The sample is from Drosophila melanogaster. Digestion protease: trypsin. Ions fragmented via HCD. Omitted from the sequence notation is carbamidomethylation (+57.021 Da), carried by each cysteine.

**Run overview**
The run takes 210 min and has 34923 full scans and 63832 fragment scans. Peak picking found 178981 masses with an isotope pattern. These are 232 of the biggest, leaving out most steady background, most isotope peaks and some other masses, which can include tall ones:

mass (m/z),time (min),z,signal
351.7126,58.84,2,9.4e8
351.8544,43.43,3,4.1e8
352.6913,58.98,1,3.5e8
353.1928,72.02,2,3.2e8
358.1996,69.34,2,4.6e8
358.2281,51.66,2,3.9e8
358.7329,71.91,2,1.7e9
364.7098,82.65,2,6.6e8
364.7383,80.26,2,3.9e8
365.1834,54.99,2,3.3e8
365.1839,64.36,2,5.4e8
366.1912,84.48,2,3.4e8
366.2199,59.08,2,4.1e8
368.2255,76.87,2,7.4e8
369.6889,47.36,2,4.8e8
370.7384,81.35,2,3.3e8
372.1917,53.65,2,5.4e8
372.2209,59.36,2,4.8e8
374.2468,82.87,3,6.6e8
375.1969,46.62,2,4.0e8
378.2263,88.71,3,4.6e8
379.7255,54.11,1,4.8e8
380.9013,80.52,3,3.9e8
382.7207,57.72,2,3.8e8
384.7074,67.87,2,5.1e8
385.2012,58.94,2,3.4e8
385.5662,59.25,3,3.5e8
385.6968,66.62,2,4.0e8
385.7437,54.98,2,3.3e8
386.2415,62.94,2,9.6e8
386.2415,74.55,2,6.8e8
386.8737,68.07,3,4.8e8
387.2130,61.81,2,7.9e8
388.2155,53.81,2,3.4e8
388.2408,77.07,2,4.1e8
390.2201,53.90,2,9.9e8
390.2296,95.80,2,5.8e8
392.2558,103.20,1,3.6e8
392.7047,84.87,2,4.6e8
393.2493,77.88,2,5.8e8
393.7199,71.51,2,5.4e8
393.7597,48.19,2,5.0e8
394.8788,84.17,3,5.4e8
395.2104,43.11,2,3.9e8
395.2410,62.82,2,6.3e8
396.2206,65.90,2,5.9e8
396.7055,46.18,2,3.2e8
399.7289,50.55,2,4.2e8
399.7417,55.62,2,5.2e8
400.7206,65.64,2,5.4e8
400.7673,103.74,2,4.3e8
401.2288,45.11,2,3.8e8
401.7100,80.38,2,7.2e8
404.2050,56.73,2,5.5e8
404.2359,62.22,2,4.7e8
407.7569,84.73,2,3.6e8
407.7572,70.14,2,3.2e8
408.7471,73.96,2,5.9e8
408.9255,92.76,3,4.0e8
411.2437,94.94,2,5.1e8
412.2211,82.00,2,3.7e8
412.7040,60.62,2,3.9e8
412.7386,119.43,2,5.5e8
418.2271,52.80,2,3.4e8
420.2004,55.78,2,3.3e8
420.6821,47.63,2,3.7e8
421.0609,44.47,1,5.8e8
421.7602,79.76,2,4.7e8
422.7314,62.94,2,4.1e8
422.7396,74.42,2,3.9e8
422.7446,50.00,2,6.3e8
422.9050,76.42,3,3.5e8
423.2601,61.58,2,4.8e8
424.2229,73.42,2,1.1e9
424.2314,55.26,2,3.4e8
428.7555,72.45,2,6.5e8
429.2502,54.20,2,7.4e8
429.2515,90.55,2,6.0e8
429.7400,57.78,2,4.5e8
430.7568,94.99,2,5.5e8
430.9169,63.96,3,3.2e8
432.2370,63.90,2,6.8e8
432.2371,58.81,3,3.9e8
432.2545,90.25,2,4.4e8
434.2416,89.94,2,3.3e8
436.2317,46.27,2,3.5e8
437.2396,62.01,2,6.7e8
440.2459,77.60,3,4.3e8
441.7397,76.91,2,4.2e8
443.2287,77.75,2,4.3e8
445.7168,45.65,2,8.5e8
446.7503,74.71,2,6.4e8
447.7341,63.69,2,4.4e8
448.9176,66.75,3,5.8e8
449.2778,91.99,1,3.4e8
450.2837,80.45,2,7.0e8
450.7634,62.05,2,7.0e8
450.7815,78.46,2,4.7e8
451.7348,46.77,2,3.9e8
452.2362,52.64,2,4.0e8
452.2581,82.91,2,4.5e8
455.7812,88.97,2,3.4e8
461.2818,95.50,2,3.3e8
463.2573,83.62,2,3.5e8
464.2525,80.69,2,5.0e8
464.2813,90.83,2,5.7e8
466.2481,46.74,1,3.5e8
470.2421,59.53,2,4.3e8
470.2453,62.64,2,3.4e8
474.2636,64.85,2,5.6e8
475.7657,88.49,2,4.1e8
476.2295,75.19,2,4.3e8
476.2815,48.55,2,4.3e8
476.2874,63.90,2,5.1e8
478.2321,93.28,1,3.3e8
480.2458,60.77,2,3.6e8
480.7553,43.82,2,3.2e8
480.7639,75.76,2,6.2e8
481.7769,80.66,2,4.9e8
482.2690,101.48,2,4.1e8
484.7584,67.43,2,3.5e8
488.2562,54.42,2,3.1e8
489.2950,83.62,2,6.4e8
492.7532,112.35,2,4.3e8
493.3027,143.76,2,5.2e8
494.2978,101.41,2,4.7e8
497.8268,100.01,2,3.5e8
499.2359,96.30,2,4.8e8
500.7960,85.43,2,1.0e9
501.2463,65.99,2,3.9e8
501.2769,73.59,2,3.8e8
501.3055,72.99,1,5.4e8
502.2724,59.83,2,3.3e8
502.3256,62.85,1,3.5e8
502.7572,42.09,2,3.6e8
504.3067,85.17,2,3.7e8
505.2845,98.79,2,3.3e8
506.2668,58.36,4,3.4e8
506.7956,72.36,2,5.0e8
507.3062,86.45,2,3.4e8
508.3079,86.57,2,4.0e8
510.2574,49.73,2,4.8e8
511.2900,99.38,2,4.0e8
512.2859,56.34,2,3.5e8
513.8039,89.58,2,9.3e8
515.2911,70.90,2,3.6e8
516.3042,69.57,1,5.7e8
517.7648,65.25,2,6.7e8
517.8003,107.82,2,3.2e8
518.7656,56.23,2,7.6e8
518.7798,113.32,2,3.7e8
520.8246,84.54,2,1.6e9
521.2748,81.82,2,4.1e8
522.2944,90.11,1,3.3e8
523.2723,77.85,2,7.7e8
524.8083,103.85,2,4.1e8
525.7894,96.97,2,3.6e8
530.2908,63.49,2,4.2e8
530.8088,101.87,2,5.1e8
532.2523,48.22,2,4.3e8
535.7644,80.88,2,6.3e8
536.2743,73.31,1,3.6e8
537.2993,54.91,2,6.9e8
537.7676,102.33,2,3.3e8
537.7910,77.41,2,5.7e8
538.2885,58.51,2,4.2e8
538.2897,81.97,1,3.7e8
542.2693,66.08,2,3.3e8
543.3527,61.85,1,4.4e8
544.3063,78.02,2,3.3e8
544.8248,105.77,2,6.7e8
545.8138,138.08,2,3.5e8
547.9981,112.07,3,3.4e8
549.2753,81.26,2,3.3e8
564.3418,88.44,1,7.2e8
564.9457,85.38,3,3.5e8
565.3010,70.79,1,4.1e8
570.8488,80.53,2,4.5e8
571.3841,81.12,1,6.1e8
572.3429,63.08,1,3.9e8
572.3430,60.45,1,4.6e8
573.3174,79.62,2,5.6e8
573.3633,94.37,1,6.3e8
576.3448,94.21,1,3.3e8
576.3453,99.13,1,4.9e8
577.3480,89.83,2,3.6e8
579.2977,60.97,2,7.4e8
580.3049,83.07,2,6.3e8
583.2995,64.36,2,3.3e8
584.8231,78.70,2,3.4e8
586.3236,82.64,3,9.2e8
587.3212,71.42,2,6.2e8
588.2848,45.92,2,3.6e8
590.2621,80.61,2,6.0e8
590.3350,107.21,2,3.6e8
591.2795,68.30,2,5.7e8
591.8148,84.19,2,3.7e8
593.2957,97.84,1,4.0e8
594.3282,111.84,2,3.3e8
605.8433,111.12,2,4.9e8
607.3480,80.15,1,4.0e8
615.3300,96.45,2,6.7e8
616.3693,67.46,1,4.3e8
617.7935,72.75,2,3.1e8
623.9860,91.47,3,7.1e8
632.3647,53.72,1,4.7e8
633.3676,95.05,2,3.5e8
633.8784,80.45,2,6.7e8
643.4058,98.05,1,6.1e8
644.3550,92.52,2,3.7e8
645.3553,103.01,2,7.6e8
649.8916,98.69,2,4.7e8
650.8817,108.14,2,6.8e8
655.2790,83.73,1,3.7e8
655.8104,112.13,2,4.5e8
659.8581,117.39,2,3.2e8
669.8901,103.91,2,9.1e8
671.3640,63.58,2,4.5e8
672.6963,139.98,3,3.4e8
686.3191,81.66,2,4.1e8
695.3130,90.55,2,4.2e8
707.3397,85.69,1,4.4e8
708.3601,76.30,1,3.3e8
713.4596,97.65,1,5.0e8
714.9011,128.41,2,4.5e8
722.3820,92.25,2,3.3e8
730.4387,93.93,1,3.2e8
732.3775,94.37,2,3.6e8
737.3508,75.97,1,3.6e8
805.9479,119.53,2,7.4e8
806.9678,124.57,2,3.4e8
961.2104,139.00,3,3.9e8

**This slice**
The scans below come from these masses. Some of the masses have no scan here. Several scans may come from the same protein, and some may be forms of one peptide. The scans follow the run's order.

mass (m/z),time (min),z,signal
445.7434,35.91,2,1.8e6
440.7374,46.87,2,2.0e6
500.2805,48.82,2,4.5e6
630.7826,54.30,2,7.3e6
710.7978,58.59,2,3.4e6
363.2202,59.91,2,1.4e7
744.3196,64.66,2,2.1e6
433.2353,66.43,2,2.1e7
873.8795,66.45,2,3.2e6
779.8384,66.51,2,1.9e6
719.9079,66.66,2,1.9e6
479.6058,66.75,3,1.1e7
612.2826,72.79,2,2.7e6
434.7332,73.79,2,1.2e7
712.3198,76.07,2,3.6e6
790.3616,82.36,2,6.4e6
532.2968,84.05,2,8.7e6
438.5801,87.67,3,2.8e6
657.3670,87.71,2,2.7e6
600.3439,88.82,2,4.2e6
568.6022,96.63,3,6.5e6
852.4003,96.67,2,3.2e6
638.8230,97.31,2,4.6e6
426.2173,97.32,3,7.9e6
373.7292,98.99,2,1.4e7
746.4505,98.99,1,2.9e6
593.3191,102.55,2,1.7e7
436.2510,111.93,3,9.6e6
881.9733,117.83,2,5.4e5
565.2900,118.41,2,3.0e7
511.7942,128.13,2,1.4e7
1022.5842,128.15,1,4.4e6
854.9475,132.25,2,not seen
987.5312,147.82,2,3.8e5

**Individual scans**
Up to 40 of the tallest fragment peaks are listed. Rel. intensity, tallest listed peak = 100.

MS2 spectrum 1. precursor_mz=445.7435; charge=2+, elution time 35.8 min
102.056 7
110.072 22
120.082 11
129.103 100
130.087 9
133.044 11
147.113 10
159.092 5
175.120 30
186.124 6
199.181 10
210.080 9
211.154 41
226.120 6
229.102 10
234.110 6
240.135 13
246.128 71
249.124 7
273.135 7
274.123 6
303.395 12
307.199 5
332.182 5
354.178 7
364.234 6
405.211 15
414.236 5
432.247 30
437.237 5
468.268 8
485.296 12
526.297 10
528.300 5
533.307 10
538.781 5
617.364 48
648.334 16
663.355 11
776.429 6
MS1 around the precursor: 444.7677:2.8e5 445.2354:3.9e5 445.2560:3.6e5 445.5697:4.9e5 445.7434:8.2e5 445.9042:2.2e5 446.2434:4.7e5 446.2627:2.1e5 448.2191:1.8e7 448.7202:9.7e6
Call: CIGKPSTK
Posterior probability: 0.90
Source protein: Mitochondrial import inner membrane translocase subunit Tim8 (Tim8, Q9Y1A3)
Fragment assignments:
mz,ion
147.113,y1
432.247,y4
617.364,y6
274.123,b2
129.103,y1-H2O
130.087,y1-NH3
414.236,y4-H2O
133.044,a1
246.128,a2
437.237,p-NH3(2+)

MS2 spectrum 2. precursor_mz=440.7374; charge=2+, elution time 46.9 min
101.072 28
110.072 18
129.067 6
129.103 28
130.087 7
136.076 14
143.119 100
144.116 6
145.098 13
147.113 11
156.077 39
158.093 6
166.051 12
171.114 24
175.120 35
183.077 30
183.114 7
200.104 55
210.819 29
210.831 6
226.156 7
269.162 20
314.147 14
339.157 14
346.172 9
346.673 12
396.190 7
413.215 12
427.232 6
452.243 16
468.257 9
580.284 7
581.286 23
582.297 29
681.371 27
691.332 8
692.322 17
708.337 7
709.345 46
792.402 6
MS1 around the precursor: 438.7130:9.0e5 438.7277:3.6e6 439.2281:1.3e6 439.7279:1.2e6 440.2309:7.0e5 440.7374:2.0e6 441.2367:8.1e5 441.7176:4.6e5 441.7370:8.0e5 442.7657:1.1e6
Call: AQVNAQIH
Posterior probability: 0.99
Source protein: Mitochondrial import inner membrane translocase subunit Tim8 (Tim8, Q9Y1A3)
Fragment assignments:
mz,ion
156.077,y1
269.162,y2
468.257,y4
582.297,y5
681.371,y6
200.104,b2
413.215,b4
792.402,y7-NH3
183.077,b2-NH3
396.190,b4-NH3
314.147,internal NAQ
427.232,internal NAQI
101.072,immonium Q
110.072,immonium H

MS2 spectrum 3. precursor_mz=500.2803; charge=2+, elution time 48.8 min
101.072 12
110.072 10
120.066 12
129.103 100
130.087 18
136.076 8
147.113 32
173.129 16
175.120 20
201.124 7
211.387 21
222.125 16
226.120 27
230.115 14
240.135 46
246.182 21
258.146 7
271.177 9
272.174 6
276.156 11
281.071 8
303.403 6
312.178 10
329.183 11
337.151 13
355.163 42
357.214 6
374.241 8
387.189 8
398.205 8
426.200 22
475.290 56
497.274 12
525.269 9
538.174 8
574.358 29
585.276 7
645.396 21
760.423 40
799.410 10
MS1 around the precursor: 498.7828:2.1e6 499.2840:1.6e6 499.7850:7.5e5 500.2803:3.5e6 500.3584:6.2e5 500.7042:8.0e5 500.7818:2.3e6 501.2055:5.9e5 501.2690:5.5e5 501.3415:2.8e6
Call: (pyro)-QKDAVTQVK
Posterior probability: 0.99
Source protein: Cathepsin F (CtsF, Q9VN93)
Fragment assignments:
mz,ion
147.113,y1
246.182,y2
374.241,y3
475.290,y4
574.358,y5
645.396,y6
760.423,y7
240.135,b2
355.163,b3
426.200,b4
525.269,b5
129.103,y1-H2O
130.087,y1-NH3
357.214,y3-NH3
222.125,b2-H2O
337.151,b3-H2O
398.205,a4
497.274,a5
173.129,internal VT-CO
201.124,internal VT
230.115,internal TQ
329.183,internal VTQ
387.189,internal DAVT
101.072,immonium Q

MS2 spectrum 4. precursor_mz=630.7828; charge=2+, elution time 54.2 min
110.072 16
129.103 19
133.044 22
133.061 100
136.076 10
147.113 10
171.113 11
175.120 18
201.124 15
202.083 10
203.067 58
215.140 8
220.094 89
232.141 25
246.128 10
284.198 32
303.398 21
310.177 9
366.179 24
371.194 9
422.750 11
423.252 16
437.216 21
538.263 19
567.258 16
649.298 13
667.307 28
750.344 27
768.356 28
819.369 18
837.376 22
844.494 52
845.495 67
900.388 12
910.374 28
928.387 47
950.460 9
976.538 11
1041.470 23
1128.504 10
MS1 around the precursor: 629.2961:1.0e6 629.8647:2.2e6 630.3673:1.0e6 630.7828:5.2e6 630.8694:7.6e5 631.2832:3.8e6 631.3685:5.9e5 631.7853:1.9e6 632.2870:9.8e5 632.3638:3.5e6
Call: LDHATETCLSN
Posterior probability: 0.99
Source protein: Mitochondrial import inner membrane translocase subunit Tim8 (Tim8, Q9Y1A3)
Fragment assignments:
mz,ion
133.061,y1
220.094,y2
366.179,b3
437.216,b4
538.263,b5
667.307,b6
768.356,b7
928.387,b8
1041.470,b9
1128.504,b10
202.083,y2-H2O
203.067,y2-NH3
649.298,b6-H2O
750.344,b7-H2O
910.374,b8-H2O
201.124,a2
900.388,a8
110.072,immonium H
133.044,immonium C(cam)

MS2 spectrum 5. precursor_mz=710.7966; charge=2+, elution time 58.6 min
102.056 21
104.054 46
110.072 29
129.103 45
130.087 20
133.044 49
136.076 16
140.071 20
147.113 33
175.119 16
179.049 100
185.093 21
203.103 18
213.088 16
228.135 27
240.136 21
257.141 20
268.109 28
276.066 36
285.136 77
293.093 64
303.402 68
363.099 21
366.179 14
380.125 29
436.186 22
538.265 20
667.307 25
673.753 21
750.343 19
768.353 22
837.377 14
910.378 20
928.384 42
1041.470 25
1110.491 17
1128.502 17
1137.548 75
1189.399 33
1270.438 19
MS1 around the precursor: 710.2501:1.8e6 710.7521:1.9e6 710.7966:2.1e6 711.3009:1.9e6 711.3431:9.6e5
Relative to scan 4, the neutral mass is about 160.03 Da heavier. The peaks in common include that scan's b3, b5, b6, b7, b8, b9 and b10. Shifted by that mass: that scan's y1 to 293.093 (y2 here), y2 to 380.125 (y3 here).
Call: LDHATETCLSNC
Posterior probability: 0.99
Source protein: Mitochondrial import inner membrane translocase subunit Tim8 (Tim8, Q9Y1A3)
Fragment assignments:
mz,ion
179.049,y1
293.093,y2
380.125,y3
366.179,b3
538.265,b5
667.307,b6
768.353,b7
928.384,b8
1041.470,b9
1128.502,b10
276.066,y2-NH3
363.099,y3-NH3
750.343,b7-H2O
910.378,b8-H2O
1110.491,b10-H2O
102.056,immonium E
110.072,immonium H
133.044,immonium C(cam)

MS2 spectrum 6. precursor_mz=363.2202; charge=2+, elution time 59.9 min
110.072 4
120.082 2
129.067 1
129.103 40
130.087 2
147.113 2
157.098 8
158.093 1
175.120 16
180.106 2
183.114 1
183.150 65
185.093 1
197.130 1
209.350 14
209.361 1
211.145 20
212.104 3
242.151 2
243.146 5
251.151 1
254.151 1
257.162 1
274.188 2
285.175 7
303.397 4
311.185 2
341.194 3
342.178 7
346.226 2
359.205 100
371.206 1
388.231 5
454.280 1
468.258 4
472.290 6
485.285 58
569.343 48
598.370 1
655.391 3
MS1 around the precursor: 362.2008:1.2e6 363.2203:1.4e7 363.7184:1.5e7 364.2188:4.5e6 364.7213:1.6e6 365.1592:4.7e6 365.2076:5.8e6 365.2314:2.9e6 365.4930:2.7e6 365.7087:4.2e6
Call: GVPIPSR
Posterior probability: 0.60
Source protein: Large ribosomal subunit protein uL15m (mRpL15, Q9VPF6), if the peptide is right
Fragment assignments:
mz,ion
175.120,y1
359.205,y3
472.290,y4
569.343,y5
285.175,y5(2+)
157.098,b2
254.151,b3
158.093,y1-NH3
341.194,y3-H2O
342.178,y3-NH3
454.280,y4-H2O
129.103,a2
183.150,internal PI-CO
185.093,internal PS
197.130,internal VP
211.145,internal PI

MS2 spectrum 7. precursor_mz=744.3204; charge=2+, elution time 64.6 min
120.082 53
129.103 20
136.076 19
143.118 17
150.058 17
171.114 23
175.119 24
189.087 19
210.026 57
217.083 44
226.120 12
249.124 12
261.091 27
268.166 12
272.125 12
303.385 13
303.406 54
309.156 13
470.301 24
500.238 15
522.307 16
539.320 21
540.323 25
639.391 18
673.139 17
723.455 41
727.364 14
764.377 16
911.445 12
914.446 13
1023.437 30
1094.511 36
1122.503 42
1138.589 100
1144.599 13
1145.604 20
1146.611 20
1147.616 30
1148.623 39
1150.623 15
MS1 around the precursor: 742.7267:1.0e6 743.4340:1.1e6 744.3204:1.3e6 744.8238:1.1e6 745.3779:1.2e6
Call: VYRGDNTCGVSEM
Posterior probability: 0.80
Source protein: Cathepsin F (CtsF, Q9VN93), if the peptide is right
Fragment assignments:
mz,ion
150.058,y1
1023.437,b9
1122.503,b10
261.091,y2-H2O
1094.511,a10
136.076,immonium Y

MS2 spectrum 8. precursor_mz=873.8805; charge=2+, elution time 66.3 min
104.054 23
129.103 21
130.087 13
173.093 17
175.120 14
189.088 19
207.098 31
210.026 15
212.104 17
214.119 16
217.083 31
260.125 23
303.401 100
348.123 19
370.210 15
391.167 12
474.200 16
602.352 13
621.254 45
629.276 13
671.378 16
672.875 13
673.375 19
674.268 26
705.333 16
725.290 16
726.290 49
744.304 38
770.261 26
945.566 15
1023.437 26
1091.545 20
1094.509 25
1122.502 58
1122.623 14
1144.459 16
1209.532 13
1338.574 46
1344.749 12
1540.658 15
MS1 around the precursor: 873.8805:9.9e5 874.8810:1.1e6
Call: VYRGDNTCGVSEMATS
Posterior probability: 0.90
Source protein: Cathepsin F (CtsF, Q9VN93)
Fragment assignments:
mz,ion
207.098,y2
705.333,b6
1023.437,b9
1122.502,b10
1209.532,b11
1338.574,b12
1540.658,b14
189.088,y2-H2O
260.125,y3-H2O
391.167,y4-H2O
1094.509,a10
348.123,internal SEM
104.054,immonium M

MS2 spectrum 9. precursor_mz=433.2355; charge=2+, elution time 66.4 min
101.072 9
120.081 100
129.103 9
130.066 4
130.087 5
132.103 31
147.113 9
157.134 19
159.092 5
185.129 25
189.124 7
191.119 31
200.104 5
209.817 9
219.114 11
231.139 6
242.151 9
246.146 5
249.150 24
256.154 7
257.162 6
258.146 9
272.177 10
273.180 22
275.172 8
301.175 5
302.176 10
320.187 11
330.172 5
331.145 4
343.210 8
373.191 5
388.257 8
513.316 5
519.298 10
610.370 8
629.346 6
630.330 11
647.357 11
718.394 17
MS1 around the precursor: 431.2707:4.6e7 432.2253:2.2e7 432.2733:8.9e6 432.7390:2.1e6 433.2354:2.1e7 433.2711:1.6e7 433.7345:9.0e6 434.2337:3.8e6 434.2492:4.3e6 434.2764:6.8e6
Call: FAQMLQK
Posterior probability: 0.99
Source protein: Mitochondrial import inner membrane translocase subunit Tim8 (Tim8, Q9Y1A3)
Fragment assignments:
mz,ion
147.113,y1
275.172,y2
388.257,y3
519.298,y4
647.357,y5
718.394,y6
219.114,b2
129.103,y1-H2O
130.087,y1-NH3
257.162,y2-H2O
258.146,y2-NH3
630.330,y5-NH3
191.119,a2
200.104,internal AQ
242.151,internal LQ
331.145,internal AQM
373.191,internal QML
101.072,immonium Q
120.081,immonium F

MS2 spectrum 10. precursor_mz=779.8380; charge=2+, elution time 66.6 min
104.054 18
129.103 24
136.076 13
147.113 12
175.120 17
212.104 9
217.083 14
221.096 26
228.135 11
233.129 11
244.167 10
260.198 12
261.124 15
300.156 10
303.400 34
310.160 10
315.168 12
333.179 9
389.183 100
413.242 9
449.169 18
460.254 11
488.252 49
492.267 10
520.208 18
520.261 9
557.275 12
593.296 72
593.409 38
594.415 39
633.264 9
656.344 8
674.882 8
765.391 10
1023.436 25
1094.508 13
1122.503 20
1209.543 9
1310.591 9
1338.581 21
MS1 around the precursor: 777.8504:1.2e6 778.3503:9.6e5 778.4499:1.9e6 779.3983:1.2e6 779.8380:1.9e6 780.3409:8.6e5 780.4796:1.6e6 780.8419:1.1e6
Against scan 8, this peptide measures about 188.09 Da lighter. Shared peaks include scan 8's b9, b10, b11 and b12.
Call: VYRGDNTCGVSEMA
Posterior probability: 0.85
Source protein: Cathepsin F (CtsF, Q9VN93)
Fragment assignments:
mz,ion
221.096,y2
1023.436,b9
1122.503,b10
1209.543,b11
1338.581,b12
1094.508,a10
1310.591,a12
104.054,immonium M
136.076,immonium Y

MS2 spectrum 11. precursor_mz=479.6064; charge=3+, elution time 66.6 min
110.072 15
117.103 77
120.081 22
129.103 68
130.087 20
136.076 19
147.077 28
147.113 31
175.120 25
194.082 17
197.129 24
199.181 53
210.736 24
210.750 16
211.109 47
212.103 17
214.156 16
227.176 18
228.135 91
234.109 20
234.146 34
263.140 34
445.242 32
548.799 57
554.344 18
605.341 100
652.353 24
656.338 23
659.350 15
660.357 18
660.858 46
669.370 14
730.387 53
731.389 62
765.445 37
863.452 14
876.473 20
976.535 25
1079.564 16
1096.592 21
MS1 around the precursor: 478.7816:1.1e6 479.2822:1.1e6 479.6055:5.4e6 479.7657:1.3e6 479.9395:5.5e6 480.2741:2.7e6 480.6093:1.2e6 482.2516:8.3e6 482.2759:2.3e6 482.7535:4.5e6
Call: VQIGNLRPNPNSK
Posterior probability: 0.99
Source protein: Large ribosomal subunit protein uL15m (mRpL15, Q9VPF6)
Fragment assignments:
mz,ion
147.113,y1
234.146,y2
445.242,y4
656.338,y6
1096.592,y10
548.799,y10(2+)
605.341,y11(2+)
669.370,y12(2+)
228.135,b2
129.103,y1-H2O
130.087,y1-NH3
1079.564,y10-NH3
660.858,y12-NH3(2+)
211.109,b2-NH3
212.103,internal PN

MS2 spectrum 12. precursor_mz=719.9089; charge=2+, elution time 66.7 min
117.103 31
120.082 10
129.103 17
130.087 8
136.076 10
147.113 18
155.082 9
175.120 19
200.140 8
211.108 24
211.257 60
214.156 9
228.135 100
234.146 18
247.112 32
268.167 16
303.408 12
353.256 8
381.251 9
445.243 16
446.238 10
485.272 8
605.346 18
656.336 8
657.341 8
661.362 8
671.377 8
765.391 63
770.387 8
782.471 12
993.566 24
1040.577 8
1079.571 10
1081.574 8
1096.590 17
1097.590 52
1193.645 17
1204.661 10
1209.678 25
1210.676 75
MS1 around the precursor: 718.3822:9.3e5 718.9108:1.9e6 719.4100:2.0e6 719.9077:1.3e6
Call: VQIGNLRPNPNSK picked at isotope +2
Posterior probability: 0.99
Source protein: Large ribosomal subunit protein uL15m (mRpL15, Q9VPF6)
Fragment assignments:
mz,ion
147.113,y1
234.146,y2
445.243,y4
656.336,y6
1096.590,y10
1209.678,y11
605.346,y11(2+)
228.135,b2
129.103,y1-H2O
130.087,y1-NH3
1079.571,y10-NH3
211.108,b2-NH3
200.140,a2
657.341,y6 isotope
1097.590,y10 isotope
1210.676,y11 isotope

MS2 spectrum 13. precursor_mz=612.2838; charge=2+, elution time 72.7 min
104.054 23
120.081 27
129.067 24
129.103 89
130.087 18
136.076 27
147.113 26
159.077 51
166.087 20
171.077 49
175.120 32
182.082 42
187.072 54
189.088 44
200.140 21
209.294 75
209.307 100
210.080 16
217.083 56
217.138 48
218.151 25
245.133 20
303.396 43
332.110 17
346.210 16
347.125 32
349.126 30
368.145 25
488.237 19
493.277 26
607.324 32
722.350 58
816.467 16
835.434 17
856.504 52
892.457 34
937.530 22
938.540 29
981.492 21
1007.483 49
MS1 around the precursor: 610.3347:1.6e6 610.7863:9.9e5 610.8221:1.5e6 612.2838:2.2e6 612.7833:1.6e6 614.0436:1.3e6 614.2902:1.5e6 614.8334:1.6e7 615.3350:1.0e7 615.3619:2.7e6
Call: TDDGLDNFQAK
Posterior probability: 0.99
Source protein: Large ribosomal subunit protein uL15m (mRpL15, Q9VPF6)
Fragment assignments:
mz,ion
147.113,y1
218.151,y2
346.210,y3
493.277,y4
607.324,y5
722.350,y6
835.434,y7
892.457,y8
1007.483,y9
217.083,b2
332.110,b3
129.103,y1-H2O
130.087,y1-NH3
200.140,y2-H2O
189.088,a2
120.081,immonium F

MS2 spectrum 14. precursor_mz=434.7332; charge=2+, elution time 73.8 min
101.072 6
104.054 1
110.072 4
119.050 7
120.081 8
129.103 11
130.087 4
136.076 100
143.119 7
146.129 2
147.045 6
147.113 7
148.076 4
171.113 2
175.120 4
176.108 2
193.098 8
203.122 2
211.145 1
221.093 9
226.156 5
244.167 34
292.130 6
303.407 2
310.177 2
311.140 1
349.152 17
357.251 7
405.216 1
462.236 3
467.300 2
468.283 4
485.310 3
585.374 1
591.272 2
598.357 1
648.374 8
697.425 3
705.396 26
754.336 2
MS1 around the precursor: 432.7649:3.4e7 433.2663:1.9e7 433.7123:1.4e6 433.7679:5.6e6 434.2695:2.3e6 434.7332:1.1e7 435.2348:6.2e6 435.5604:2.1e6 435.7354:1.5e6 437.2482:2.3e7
Call: YGYQLPK
Posterior probability: 0.99
Source protein: Large ribosomal subunit protein uL15m (mRpL15, Q9VPF6)
Fragment assignments:
mz,ion
147.113,y1
244.167,y2
357.251,y3
485.310,y4
648.374,y5
705.396,y6
221.093,b2
129.103,y1-H2O
130.087,y1-NH3
226.156,y2-H2O
467.300,y4-H2O
468.283,y4-NH3
193.098,a2
211.145,internal LP
292.130,internal YQ
349.152,internal GYQ
405.216,internal YQL
462.236,internal GYQL
101.072,immonium Q
136.076,immonium Y

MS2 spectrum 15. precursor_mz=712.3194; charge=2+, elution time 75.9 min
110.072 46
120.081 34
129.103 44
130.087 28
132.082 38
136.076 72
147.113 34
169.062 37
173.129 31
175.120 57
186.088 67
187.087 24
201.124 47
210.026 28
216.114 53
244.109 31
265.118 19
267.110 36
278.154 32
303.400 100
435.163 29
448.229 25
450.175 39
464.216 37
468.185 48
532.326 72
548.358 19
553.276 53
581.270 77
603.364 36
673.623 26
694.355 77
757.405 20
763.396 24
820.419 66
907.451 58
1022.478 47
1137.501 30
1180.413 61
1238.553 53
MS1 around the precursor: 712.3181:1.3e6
Call: GQTDDSGCAPIFR
Posterior probability: 0.99
Source protein: AT19138p (Triap2, Q6NLJ9)
Fragment assignments:
mz,ion
175.120,y1
532.326,y4
603.364,y5
763.396,y6
820.419,y7
907.451,y8
1022.478,y9
1137.501,y10
1238.553,y11
186.088,b2
169.062,b2-NH3
120.081,immonium F

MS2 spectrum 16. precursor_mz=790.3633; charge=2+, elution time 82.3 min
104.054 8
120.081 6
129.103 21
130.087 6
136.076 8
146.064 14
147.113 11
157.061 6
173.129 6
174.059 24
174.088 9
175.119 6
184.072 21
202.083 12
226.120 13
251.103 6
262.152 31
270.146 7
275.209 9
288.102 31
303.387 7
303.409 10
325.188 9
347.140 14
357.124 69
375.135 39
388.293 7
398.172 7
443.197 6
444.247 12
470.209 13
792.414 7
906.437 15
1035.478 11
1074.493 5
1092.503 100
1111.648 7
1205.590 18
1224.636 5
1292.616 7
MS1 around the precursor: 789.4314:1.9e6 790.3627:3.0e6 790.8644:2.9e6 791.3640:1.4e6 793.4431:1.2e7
Call: (ac)-MNSIGEDCNELKK
Posterior probability: 0.99
Source protein: AT19138p (Triap2, Q6NLJ9)
Fragment assignments:
mz,ion
147.113,y1
275.209,y2
388.293,y3
906.437,y7
1035.478,y8
1092.503,y9
1205.590,y10
1292.616,y11
174.059,b1
288.102,b2
375.135,b3
129.103,y1-H2O
130.087,y1-NH3
1074.493,y9-H2O
357.124,b3-H2O
470.209,b4-H2O
146.064,a1
347.140,a3
174.088,internal NS-CO
184.072,internal NS-H2O
202.083,internal NS
104.054,immonium M

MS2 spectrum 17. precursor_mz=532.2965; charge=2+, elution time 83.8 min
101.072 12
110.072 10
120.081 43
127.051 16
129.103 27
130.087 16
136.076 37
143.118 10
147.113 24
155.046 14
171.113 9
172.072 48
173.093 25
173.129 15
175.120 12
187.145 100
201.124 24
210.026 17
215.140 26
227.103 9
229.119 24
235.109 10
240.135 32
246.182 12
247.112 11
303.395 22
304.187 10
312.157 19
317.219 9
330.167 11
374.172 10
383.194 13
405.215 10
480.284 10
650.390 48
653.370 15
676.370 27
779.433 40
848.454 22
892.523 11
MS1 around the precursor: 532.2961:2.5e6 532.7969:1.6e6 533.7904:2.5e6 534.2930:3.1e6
Call: GNIEGLYAVK
Posterior probability: 0.99
Source protein: Cathepsin F (CtsF, Q9VN93)
Fragment assignments:
mz,ion
147.113,y1
246.182,y2
317.219,y3
480.284,y4
650.390,y6
779.433,y7
892.523,y8
172.072,b2
129.103,y1-H2O
130.087,y1-NH3
155.046,b2-NH3
405.215,internal GLYA
136.076,immonium Y

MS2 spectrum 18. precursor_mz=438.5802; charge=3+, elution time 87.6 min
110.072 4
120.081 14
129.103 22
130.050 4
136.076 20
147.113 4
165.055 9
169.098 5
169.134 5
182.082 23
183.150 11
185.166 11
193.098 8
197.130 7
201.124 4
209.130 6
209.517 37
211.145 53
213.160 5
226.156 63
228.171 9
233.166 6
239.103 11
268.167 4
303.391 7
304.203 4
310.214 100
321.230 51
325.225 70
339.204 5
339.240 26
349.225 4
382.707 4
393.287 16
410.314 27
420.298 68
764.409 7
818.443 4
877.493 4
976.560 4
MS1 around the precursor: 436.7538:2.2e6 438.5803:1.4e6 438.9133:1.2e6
Call: KNLDHGVLVVGY
Posterior probability: 0.90
Source protein: Cathepsin F (CtsF, Q9VN93)
Fragment assignments:
mz,ion
182.082,y1
239.103,y2
764.409,b7
382.707,b7(2+)
877.493,b8
976.560,b9
339.204,b3-NH3
110.072,immonium H
136.076,immonium Y

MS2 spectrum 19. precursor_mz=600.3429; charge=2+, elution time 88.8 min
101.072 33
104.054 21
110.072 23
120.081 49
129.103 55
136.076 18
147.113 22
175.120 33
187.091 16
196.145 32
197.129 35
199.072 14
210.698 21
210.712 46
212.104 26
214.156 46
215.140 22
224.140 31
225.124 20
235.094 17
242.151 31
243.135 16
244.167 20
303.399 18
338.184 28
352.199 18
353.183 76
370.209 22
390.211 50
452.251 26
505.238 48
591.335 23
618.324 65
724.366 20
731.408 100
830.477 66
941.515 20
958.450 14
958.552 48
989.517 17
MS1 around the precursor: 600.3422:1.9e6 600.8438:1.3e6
Call: QLQVLIDTNR
Posterior probability: 0.99
Source protein: Large ribosomal subunit protein uL15m (mRpL15, Q9VPF6)
Fragment assignments:
mz,ion
175.120,y1
390.211,y3
505.238,y4
618.324,y5
731.408,y6
830.477,y7
242.151,b2
370.209,b3
941.515,y8-NH3
224.140,b2-H2O
225.124,b2-NH3
352.199,b3-H2O
353.183,b3-NH3
452.251,b4-NH3
101.072,a1
214.156,a2
591.335,p-H2O(2+)

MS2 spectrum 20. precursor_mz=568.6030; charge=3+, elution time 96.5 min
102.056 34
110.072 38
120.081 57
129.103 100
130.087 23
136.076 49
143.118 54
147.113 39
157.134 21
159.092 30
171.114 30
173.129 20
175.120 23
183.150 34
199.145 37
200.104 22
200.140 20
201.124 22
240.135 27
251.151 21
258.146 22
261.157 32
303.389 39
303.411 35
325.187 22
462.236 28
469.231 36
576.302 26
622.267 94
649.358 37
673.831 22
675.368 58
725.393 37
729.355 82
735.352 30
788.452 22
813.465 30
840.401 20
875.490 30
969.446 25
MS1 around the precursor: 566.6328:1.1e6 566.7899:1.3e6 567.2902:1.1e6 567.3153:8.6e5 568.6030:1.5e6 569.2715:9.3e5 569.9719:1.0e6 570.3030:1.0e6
Call: AQIHEFNEICWEK
Posterior probability: 0.99
Source protein: Mitochondrial import inner membrane translocase subunit Tim8 (Tim8, Q9Y1A3)
Fragment assignments:
mz,ion
147.113,y1
462.236,y3
622.267,y4
735.352,y5
200.104,b2
840.401,b7
969.446,b8
129.103,y1-H2O
130.087,y1-NH3
258.146,y2-H2O
102.056,immonium E
110.072,immonium H
120.081,immonium F
159.092,immonium W

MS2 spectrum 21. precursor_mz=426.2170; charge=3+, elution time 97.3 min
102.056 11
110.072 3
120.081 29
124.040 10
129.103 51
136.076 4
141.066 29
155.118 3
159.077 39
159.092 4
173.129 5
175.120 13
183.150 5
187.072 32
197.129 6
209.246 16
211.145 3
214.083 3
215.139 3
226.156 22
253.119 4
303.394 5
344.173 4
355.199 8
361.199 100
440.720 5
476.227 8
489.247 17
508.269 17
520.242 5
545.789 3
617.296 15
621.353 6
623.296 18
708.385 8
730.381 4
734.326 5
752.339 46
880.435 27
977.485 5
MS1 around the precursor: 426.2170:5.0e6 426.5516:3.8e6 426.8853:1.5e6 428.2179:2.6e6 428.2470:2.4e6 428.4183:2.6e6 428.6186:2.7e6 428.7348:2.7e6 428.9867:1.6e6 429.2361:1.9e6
Call: GELPKEFDWR
Posterior probability: 0.99
Source protein: Cathepsin F (CtsF, Q9VN93)
Fragment assignments:
mz,ion
175.120,y1
361.199,y2
476.227,y3
623.296,y4
752.339,y5
880.435,y6
440.720,y6(2+)
977.485,y7
489.247,y7(2+)
545.789,y8(2+)
187.072,b2
344.173,y2-NH3
734.326,y5-H2O
159.077,a2
183.150,internal LP-CO
211.145,internal LP
226.156,internal PK
355.199,internal PKE
520.242,internal KEFD
617.296,internal PKEFD
102.056,immonium E
120.081,immonium F
159.092,immonium W

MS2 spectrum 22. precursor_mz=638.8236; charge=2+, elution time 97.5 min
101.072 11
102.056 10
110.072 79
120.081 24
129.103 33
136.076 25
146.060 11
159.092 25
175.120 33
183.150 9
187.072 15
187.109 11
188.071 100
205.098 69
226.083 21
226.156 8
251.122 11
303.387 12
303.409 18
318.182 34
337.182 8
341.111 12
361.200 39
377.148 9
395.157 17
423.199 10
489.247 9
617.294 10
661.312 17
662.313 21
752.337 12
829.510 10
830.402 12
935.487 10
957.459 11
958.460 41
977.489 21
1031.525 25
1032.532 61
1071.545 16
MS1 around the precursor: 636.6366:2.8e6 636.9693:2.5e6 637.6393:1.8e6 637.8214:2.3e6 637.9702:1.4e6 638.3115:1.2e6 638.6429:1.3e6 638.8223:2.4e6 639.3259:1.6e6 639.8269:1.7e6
The same neutral mass as scan 21, at another charge and at about the same time. Shared peaks include that scan's b2, y1, y2, y5, y7 and y7(2+).
Call: GELPKEFDWR
Posterior probability: 0.99
Source protein: Cathepsin F (CtsF, Q9VN93)
Fragment assignments:
mz,ion
175.120,y1
361.200,y2
752.337,y5
977.489,y7
489.247,y7(2+)
187.072,b2
102.056,immonium E
120.081,immonium F
159.092,immonium W

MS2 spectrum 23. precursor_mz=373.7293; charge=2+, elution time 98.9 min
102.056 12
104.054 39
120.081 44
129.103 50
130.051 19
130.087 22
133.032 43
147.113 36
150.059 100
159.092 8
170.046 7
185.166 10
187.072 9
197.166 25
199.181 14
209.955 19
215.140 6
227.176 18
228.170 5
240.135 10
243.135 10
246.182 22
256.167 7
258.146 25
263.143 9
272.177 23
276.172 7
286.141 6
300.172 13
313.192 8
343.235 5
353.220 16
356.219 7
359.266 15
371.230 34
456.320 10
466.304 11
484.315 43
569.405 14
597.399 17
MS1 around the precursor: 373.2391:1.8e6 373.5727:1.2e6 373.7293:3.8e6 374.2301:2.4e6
Call: TGVLILM
Posterior probability: 0.90
Source protein: Tyrosine-protein phosphatase (Ptpmeg, Q9W0R3)
Fragment assignments:
mz,ion
150.059,y1
263.143,y2
258.146,b3
371.230,b4
484.315,b5
597.399,b6
240.135,b3-H2O
353.220,b4-H2O
466.304,b5-H2O
343.235,a4
456.320,a5
569.405,a6
104.054,immonium M

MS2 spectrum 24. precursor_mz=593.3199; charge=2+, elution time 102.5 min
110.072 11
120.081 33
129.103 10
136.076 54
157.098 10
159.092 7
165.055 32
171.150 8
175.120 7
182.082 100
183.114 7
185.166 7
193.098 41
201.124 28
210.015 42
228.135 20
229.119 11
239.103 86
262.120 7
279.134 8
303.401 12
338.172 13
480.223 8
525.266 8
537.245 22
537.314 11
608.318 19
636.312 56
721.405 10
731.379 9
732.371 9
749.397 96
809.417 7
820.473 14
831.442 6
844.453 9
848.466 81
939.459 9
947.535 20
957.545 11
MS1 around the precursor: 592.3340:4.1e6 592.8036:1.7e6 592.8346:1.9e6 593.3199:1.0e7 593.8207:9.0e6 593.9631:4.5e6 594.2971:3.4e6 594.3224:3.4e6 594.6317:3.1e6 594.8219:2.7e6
Compared with scan 18, the neutral mass is about 128.09 Da lighter. Shared peaks include that scan's y1 and y2. Shifted by that mass: scan 18's b7 to 636.312 (b6 here), b8 to 749.397 (b7 here), b9 to 848.466 (b8 here).
Call: NLDHGVLVVGY
Posterior probability: 0.99
Source protein: Cathepsin F (CtsF, Q9VN93)
Fragment assignments:
mz,ion
182.082,y1
239.103,y2
338.172,y3
228.135,b2
480.223,b4
537.245,b5
636.312,b6
749.397,b7
848.466,b8
947.535,b9
731.379,b7-H2O
732.371,b7-NH3
831.442,b8-NH3
608.318,a6
721.405,a7
820.473,a8
129.103,internal GV-CO
157.098,internal GV
201.124,internal LD-CO
229.119,internal LD
110.072,immonium H
136.076,immonium Y

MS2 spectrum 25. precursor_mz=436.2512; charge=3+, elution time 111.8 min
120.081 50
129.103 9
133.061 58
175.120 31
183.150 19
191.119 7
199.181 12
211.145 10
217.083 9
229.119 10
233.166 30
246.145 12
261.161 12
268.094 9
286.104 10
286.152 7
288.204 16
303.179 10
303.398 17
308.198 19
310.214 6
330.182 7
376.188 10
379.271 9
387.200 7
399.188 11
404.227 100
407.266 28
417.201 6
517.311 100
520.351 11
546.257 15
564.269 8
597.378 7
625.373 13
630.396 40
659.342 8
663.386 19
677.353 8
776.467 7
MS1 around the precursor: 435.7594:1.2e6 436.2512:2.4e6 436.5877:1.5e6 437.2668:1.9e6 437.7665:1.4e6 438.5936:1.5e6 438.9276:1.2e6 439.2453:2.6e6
Call: FIDTSLLITQR
Posterior probability: 0.99
Source protein: Mitochondrial import inner membrane translocase subunit Tim8 (Tim8, Q9Y1A3)
Fragment assignments:
mz,ion
175.120,y1
303.179,y2
404.227,y3
517.311,y4
630.396,y5
261.161,b2
376.188,b3
564.269,b5
677.353,b6
286.152,y2-NH3
387.200,y3-NH3
546.257,b5-H2O
659.342,b6-H2O
233.166,a2
217.083,internal DT
229.119,internal ID
417.201,internal IDTS
120.081,immonium F

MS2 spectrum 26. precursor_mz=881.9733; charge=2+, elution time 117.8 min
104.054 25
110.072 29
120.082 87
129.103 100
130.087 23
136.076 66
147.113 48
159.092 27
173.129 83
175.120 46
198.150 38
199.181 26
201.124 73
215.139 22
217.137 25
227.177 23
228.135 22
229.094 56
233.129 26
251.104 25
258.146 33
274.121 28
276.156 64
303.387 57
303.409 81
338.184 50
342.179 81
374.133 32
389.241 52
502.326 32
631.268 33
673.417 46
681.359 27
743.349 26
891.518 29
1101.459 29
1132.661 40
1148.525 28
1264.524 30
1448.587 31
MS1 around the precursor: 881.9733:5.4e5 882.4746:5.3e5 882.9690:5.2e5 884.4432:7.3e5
Call: SGNDKELQEFLLIEK
Posterior probability: 0.99
Source protein: Mitochondrial import inner membrane translocase subunit Tim8 (Tim8, Q9Y1A3)
Fragment assignments:
mz,ion
147.113,y1
276.156,y2
389.241,y3
502.326,y4
891.518,y7
1132.661,y9
374.133,b4
631.268,b6
1148.525,b10
129.103,y1-H2O
130.087,y1-NH3
258.146,y2-H2O
120.082,immonium F

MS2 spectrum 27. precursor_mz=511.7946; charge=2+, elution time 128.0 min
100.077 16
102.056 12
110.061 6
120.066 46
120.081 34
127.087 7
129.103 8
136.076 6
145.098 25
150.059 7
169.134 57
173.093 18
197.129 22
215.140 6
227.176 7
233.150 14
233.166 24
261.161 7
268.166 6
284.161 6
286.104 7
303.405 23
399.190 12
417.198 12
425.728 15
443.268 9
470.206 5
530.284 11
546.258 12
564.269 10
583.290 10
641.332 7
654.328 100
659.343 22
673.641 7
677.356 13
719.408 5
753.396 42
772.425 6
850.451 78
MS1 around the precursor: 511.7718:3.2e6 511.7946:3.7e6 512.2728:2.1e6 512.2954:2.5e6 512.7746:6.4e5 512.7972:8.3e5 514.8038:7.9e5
Relative to scan 25, the neutral mass is about 284.16 Da lighter. Shared peaks include scan 25's b2, b5 and b6. Moved by the same mass: scan 25's y3 to 120.066 (y1 here), y4 to 233.150 (y2 here).
Call: FIDTSLLIT
Posterior probability: 0.99
Source protein: Mitochondrial import inner membrane translocase subunit Tim8 (Tim8, Q9Y1A3)
Fragment assignments:
mz,ion
120.066,y1
233.150,y2
261.161,b2
564.269,b5
677.356,b6
102.056,y1-H2O
215.140,y2-H2O
546.258,b5-H2O
659.343,b6-H2O
772.425,b7-H2O
233.166,a2
417.198,internal IDTS
120.081,immonium F

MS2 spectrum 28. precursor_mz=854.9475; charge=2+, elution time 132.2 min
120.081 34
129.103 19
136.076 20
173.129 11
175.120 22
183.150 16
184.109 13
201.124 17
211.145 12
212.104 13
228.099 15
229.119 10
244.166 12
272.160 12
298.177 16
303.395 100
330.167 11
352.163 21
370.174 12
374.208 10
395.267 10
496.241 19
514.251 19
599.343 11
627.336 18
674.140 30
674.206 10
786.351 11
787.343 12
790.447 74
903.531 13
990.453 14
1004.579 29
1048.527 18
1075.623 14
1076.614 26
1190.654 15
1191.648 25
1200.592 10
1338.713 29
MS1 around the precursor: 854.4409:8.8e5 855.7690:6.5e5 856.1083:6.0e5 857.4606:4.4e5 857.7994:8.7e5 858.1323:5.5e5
Call: unknown

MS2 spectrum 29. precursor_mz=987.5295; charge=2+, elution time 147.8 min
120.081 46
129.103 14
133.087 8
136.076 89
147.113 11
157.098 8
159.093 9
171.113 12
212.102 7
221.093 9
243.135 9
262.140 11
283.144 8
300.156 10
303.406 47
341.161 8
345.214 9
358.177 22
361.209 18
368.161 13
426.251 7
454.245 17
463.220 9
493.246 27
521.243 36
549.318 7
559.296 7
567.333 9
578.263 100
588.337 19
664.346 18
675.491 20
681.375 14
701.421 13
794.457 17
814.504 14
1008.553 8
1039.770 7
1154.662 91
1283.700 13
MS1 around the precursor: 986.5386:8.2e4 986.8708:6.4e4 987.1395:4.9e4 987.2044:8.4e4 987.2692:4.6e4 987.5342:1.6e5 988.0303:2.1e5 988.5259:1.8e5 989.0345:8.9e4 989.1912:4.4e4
Call: (pyro)-QVFYGLEPGWLINIVDK
Posterior probability: 0.99
Source protein: Large ribosomal subunit protein uL15m (mRpL15, Q9VPF6)
Fragment assignments:
mz,ion
147.113,y1
262.140,y2
361.209,y3
588.337,y5
701.421,y6
814.504,y7
1154.662,y10
1283.700,y11
358.177,b3
521.243,b4
578.263,b5
129.103,y1-H2O
493.246,a4
171.113,internal GL
221.093,internal YG
243.135,internal LE
300.156,internal GLE
341.161,internal PGW
368.161,internal FYG
454.245,internal PGWL
463.220,internal YGLE
567.333,internal PGWLI
681.375,internal PGWLIN
120.081,immonium F
136.076,immonium Y
159.093,immonium W

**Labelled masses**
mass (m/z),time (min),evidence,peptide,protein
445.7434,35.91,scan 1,CIGKPSTK,Tim8
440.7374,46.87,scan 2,AQVNAQIH,Tim8
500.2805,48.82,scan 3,(pyro)-QKDAVTQVK,CtsF
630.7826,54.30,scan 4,LDHATETCLSN,Tim8
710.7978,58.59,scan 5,LDHATETCLSNC,Tim8
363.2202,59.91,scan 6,GVPIPSR (uncertain),"mRpL15, if the peptide is right"
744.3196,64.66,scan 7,VYRGDNTCGVSEM (uncertain),"CtsF, if the peptide is right"
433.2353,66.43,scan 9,FAQMLQK,Tim8
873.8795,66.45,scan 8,VYRGDNTCGVSEMATS,CtsF
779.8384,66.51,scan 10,VYRGDNTCGVSEMA,CtsF
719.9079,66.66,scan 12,VQIGNLRPNPNSK picked at isotope +2,mRpL15
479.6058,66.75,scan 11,VQIGNLRPNPNSK,mRpL15
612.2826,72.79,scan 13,TDDGLDNFQAK,mRpL15
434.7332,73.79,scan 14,YGYQLPK,mRpL15
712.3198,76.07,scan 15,GQTDDSGCAPIFR,Triap2
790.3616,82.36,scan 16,(ac)-MNSIGEDCNELKK,Triap2
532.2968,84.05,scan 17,GNIEGLYAVK,CtsF
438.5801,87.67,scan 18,KNLDHGVLVVGY,CtsF
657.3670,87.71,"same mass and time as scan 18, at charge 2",KNLDHGVLVVGY,CtsF
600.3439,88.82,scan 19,QLQVLIDTNR,mRpL15
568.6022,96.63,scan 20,AQIHEFNEICWEK,Tim8
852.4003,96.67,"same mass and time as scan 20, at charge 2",AQIHEFNEICWEK,Tim8
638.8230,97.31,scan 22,GELPKEFDWR,CtsF
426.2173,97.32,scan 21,GELPKEFDWR,CtsF
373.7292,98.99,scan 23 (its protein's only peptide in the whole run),TGVLILM,Ptpmeg (rests on one peptide)
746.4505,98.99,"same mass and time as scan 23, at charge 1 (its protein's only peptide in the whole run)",TGVLILM,Ptpmeg (rests on one peptide)
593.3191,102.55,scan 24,NLDHGVLVVGY,CtsF
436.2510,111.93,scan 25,FIDTSLLITQR,Tim8
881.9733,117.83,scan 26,SGNDKELQEFLLIEK,Tim8
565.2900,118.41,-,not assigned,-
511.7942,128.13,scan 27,FIDTSLLIT,Tim8
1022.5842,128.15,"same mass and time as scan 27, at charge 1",FIDTSLLIT,Tim8
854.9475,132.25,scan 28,not assigned,-
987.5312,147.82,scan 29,(pyro)-QVFYGLEPGWLINIVDK,mRpL15

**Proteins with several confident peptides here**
- Scans 1, 2, 4, 5, 9, 20, 25, 26 and 27: 9 peptides of Mitochondrial import inner membrane translocase subunit Tim8 (Tim8, Q9Y1A3). These scans cover residues 8-22, 25-61 and 65-82 of its 88 residues.
- Scans 3, 8, 10, 17, 18, 21, 22 and 24: 7 peptides of Cathepsin F (CtsF, Q9VN93). These scans cover residues 392-410, 425-434, 551-562 and 595-610 of its 614 residues. Scan 7 may belong here too.
- Scans 11, 12, 13, 14, 19 and 29: 5 peptides of Large ribosomal subunit protein uL15m (mRpL15, Q9VPF6). These scans cover residues 21-33, 99-108, 140-150, 239-245 and 263-279 of its 286 residues. Scan 6 may belong here too.
- Scans 15 and 16: 2 peptides of AT19138p (Triap2, Q6NLJ9). These scans cover residues 1-13 and 30-42 of its 88 residues.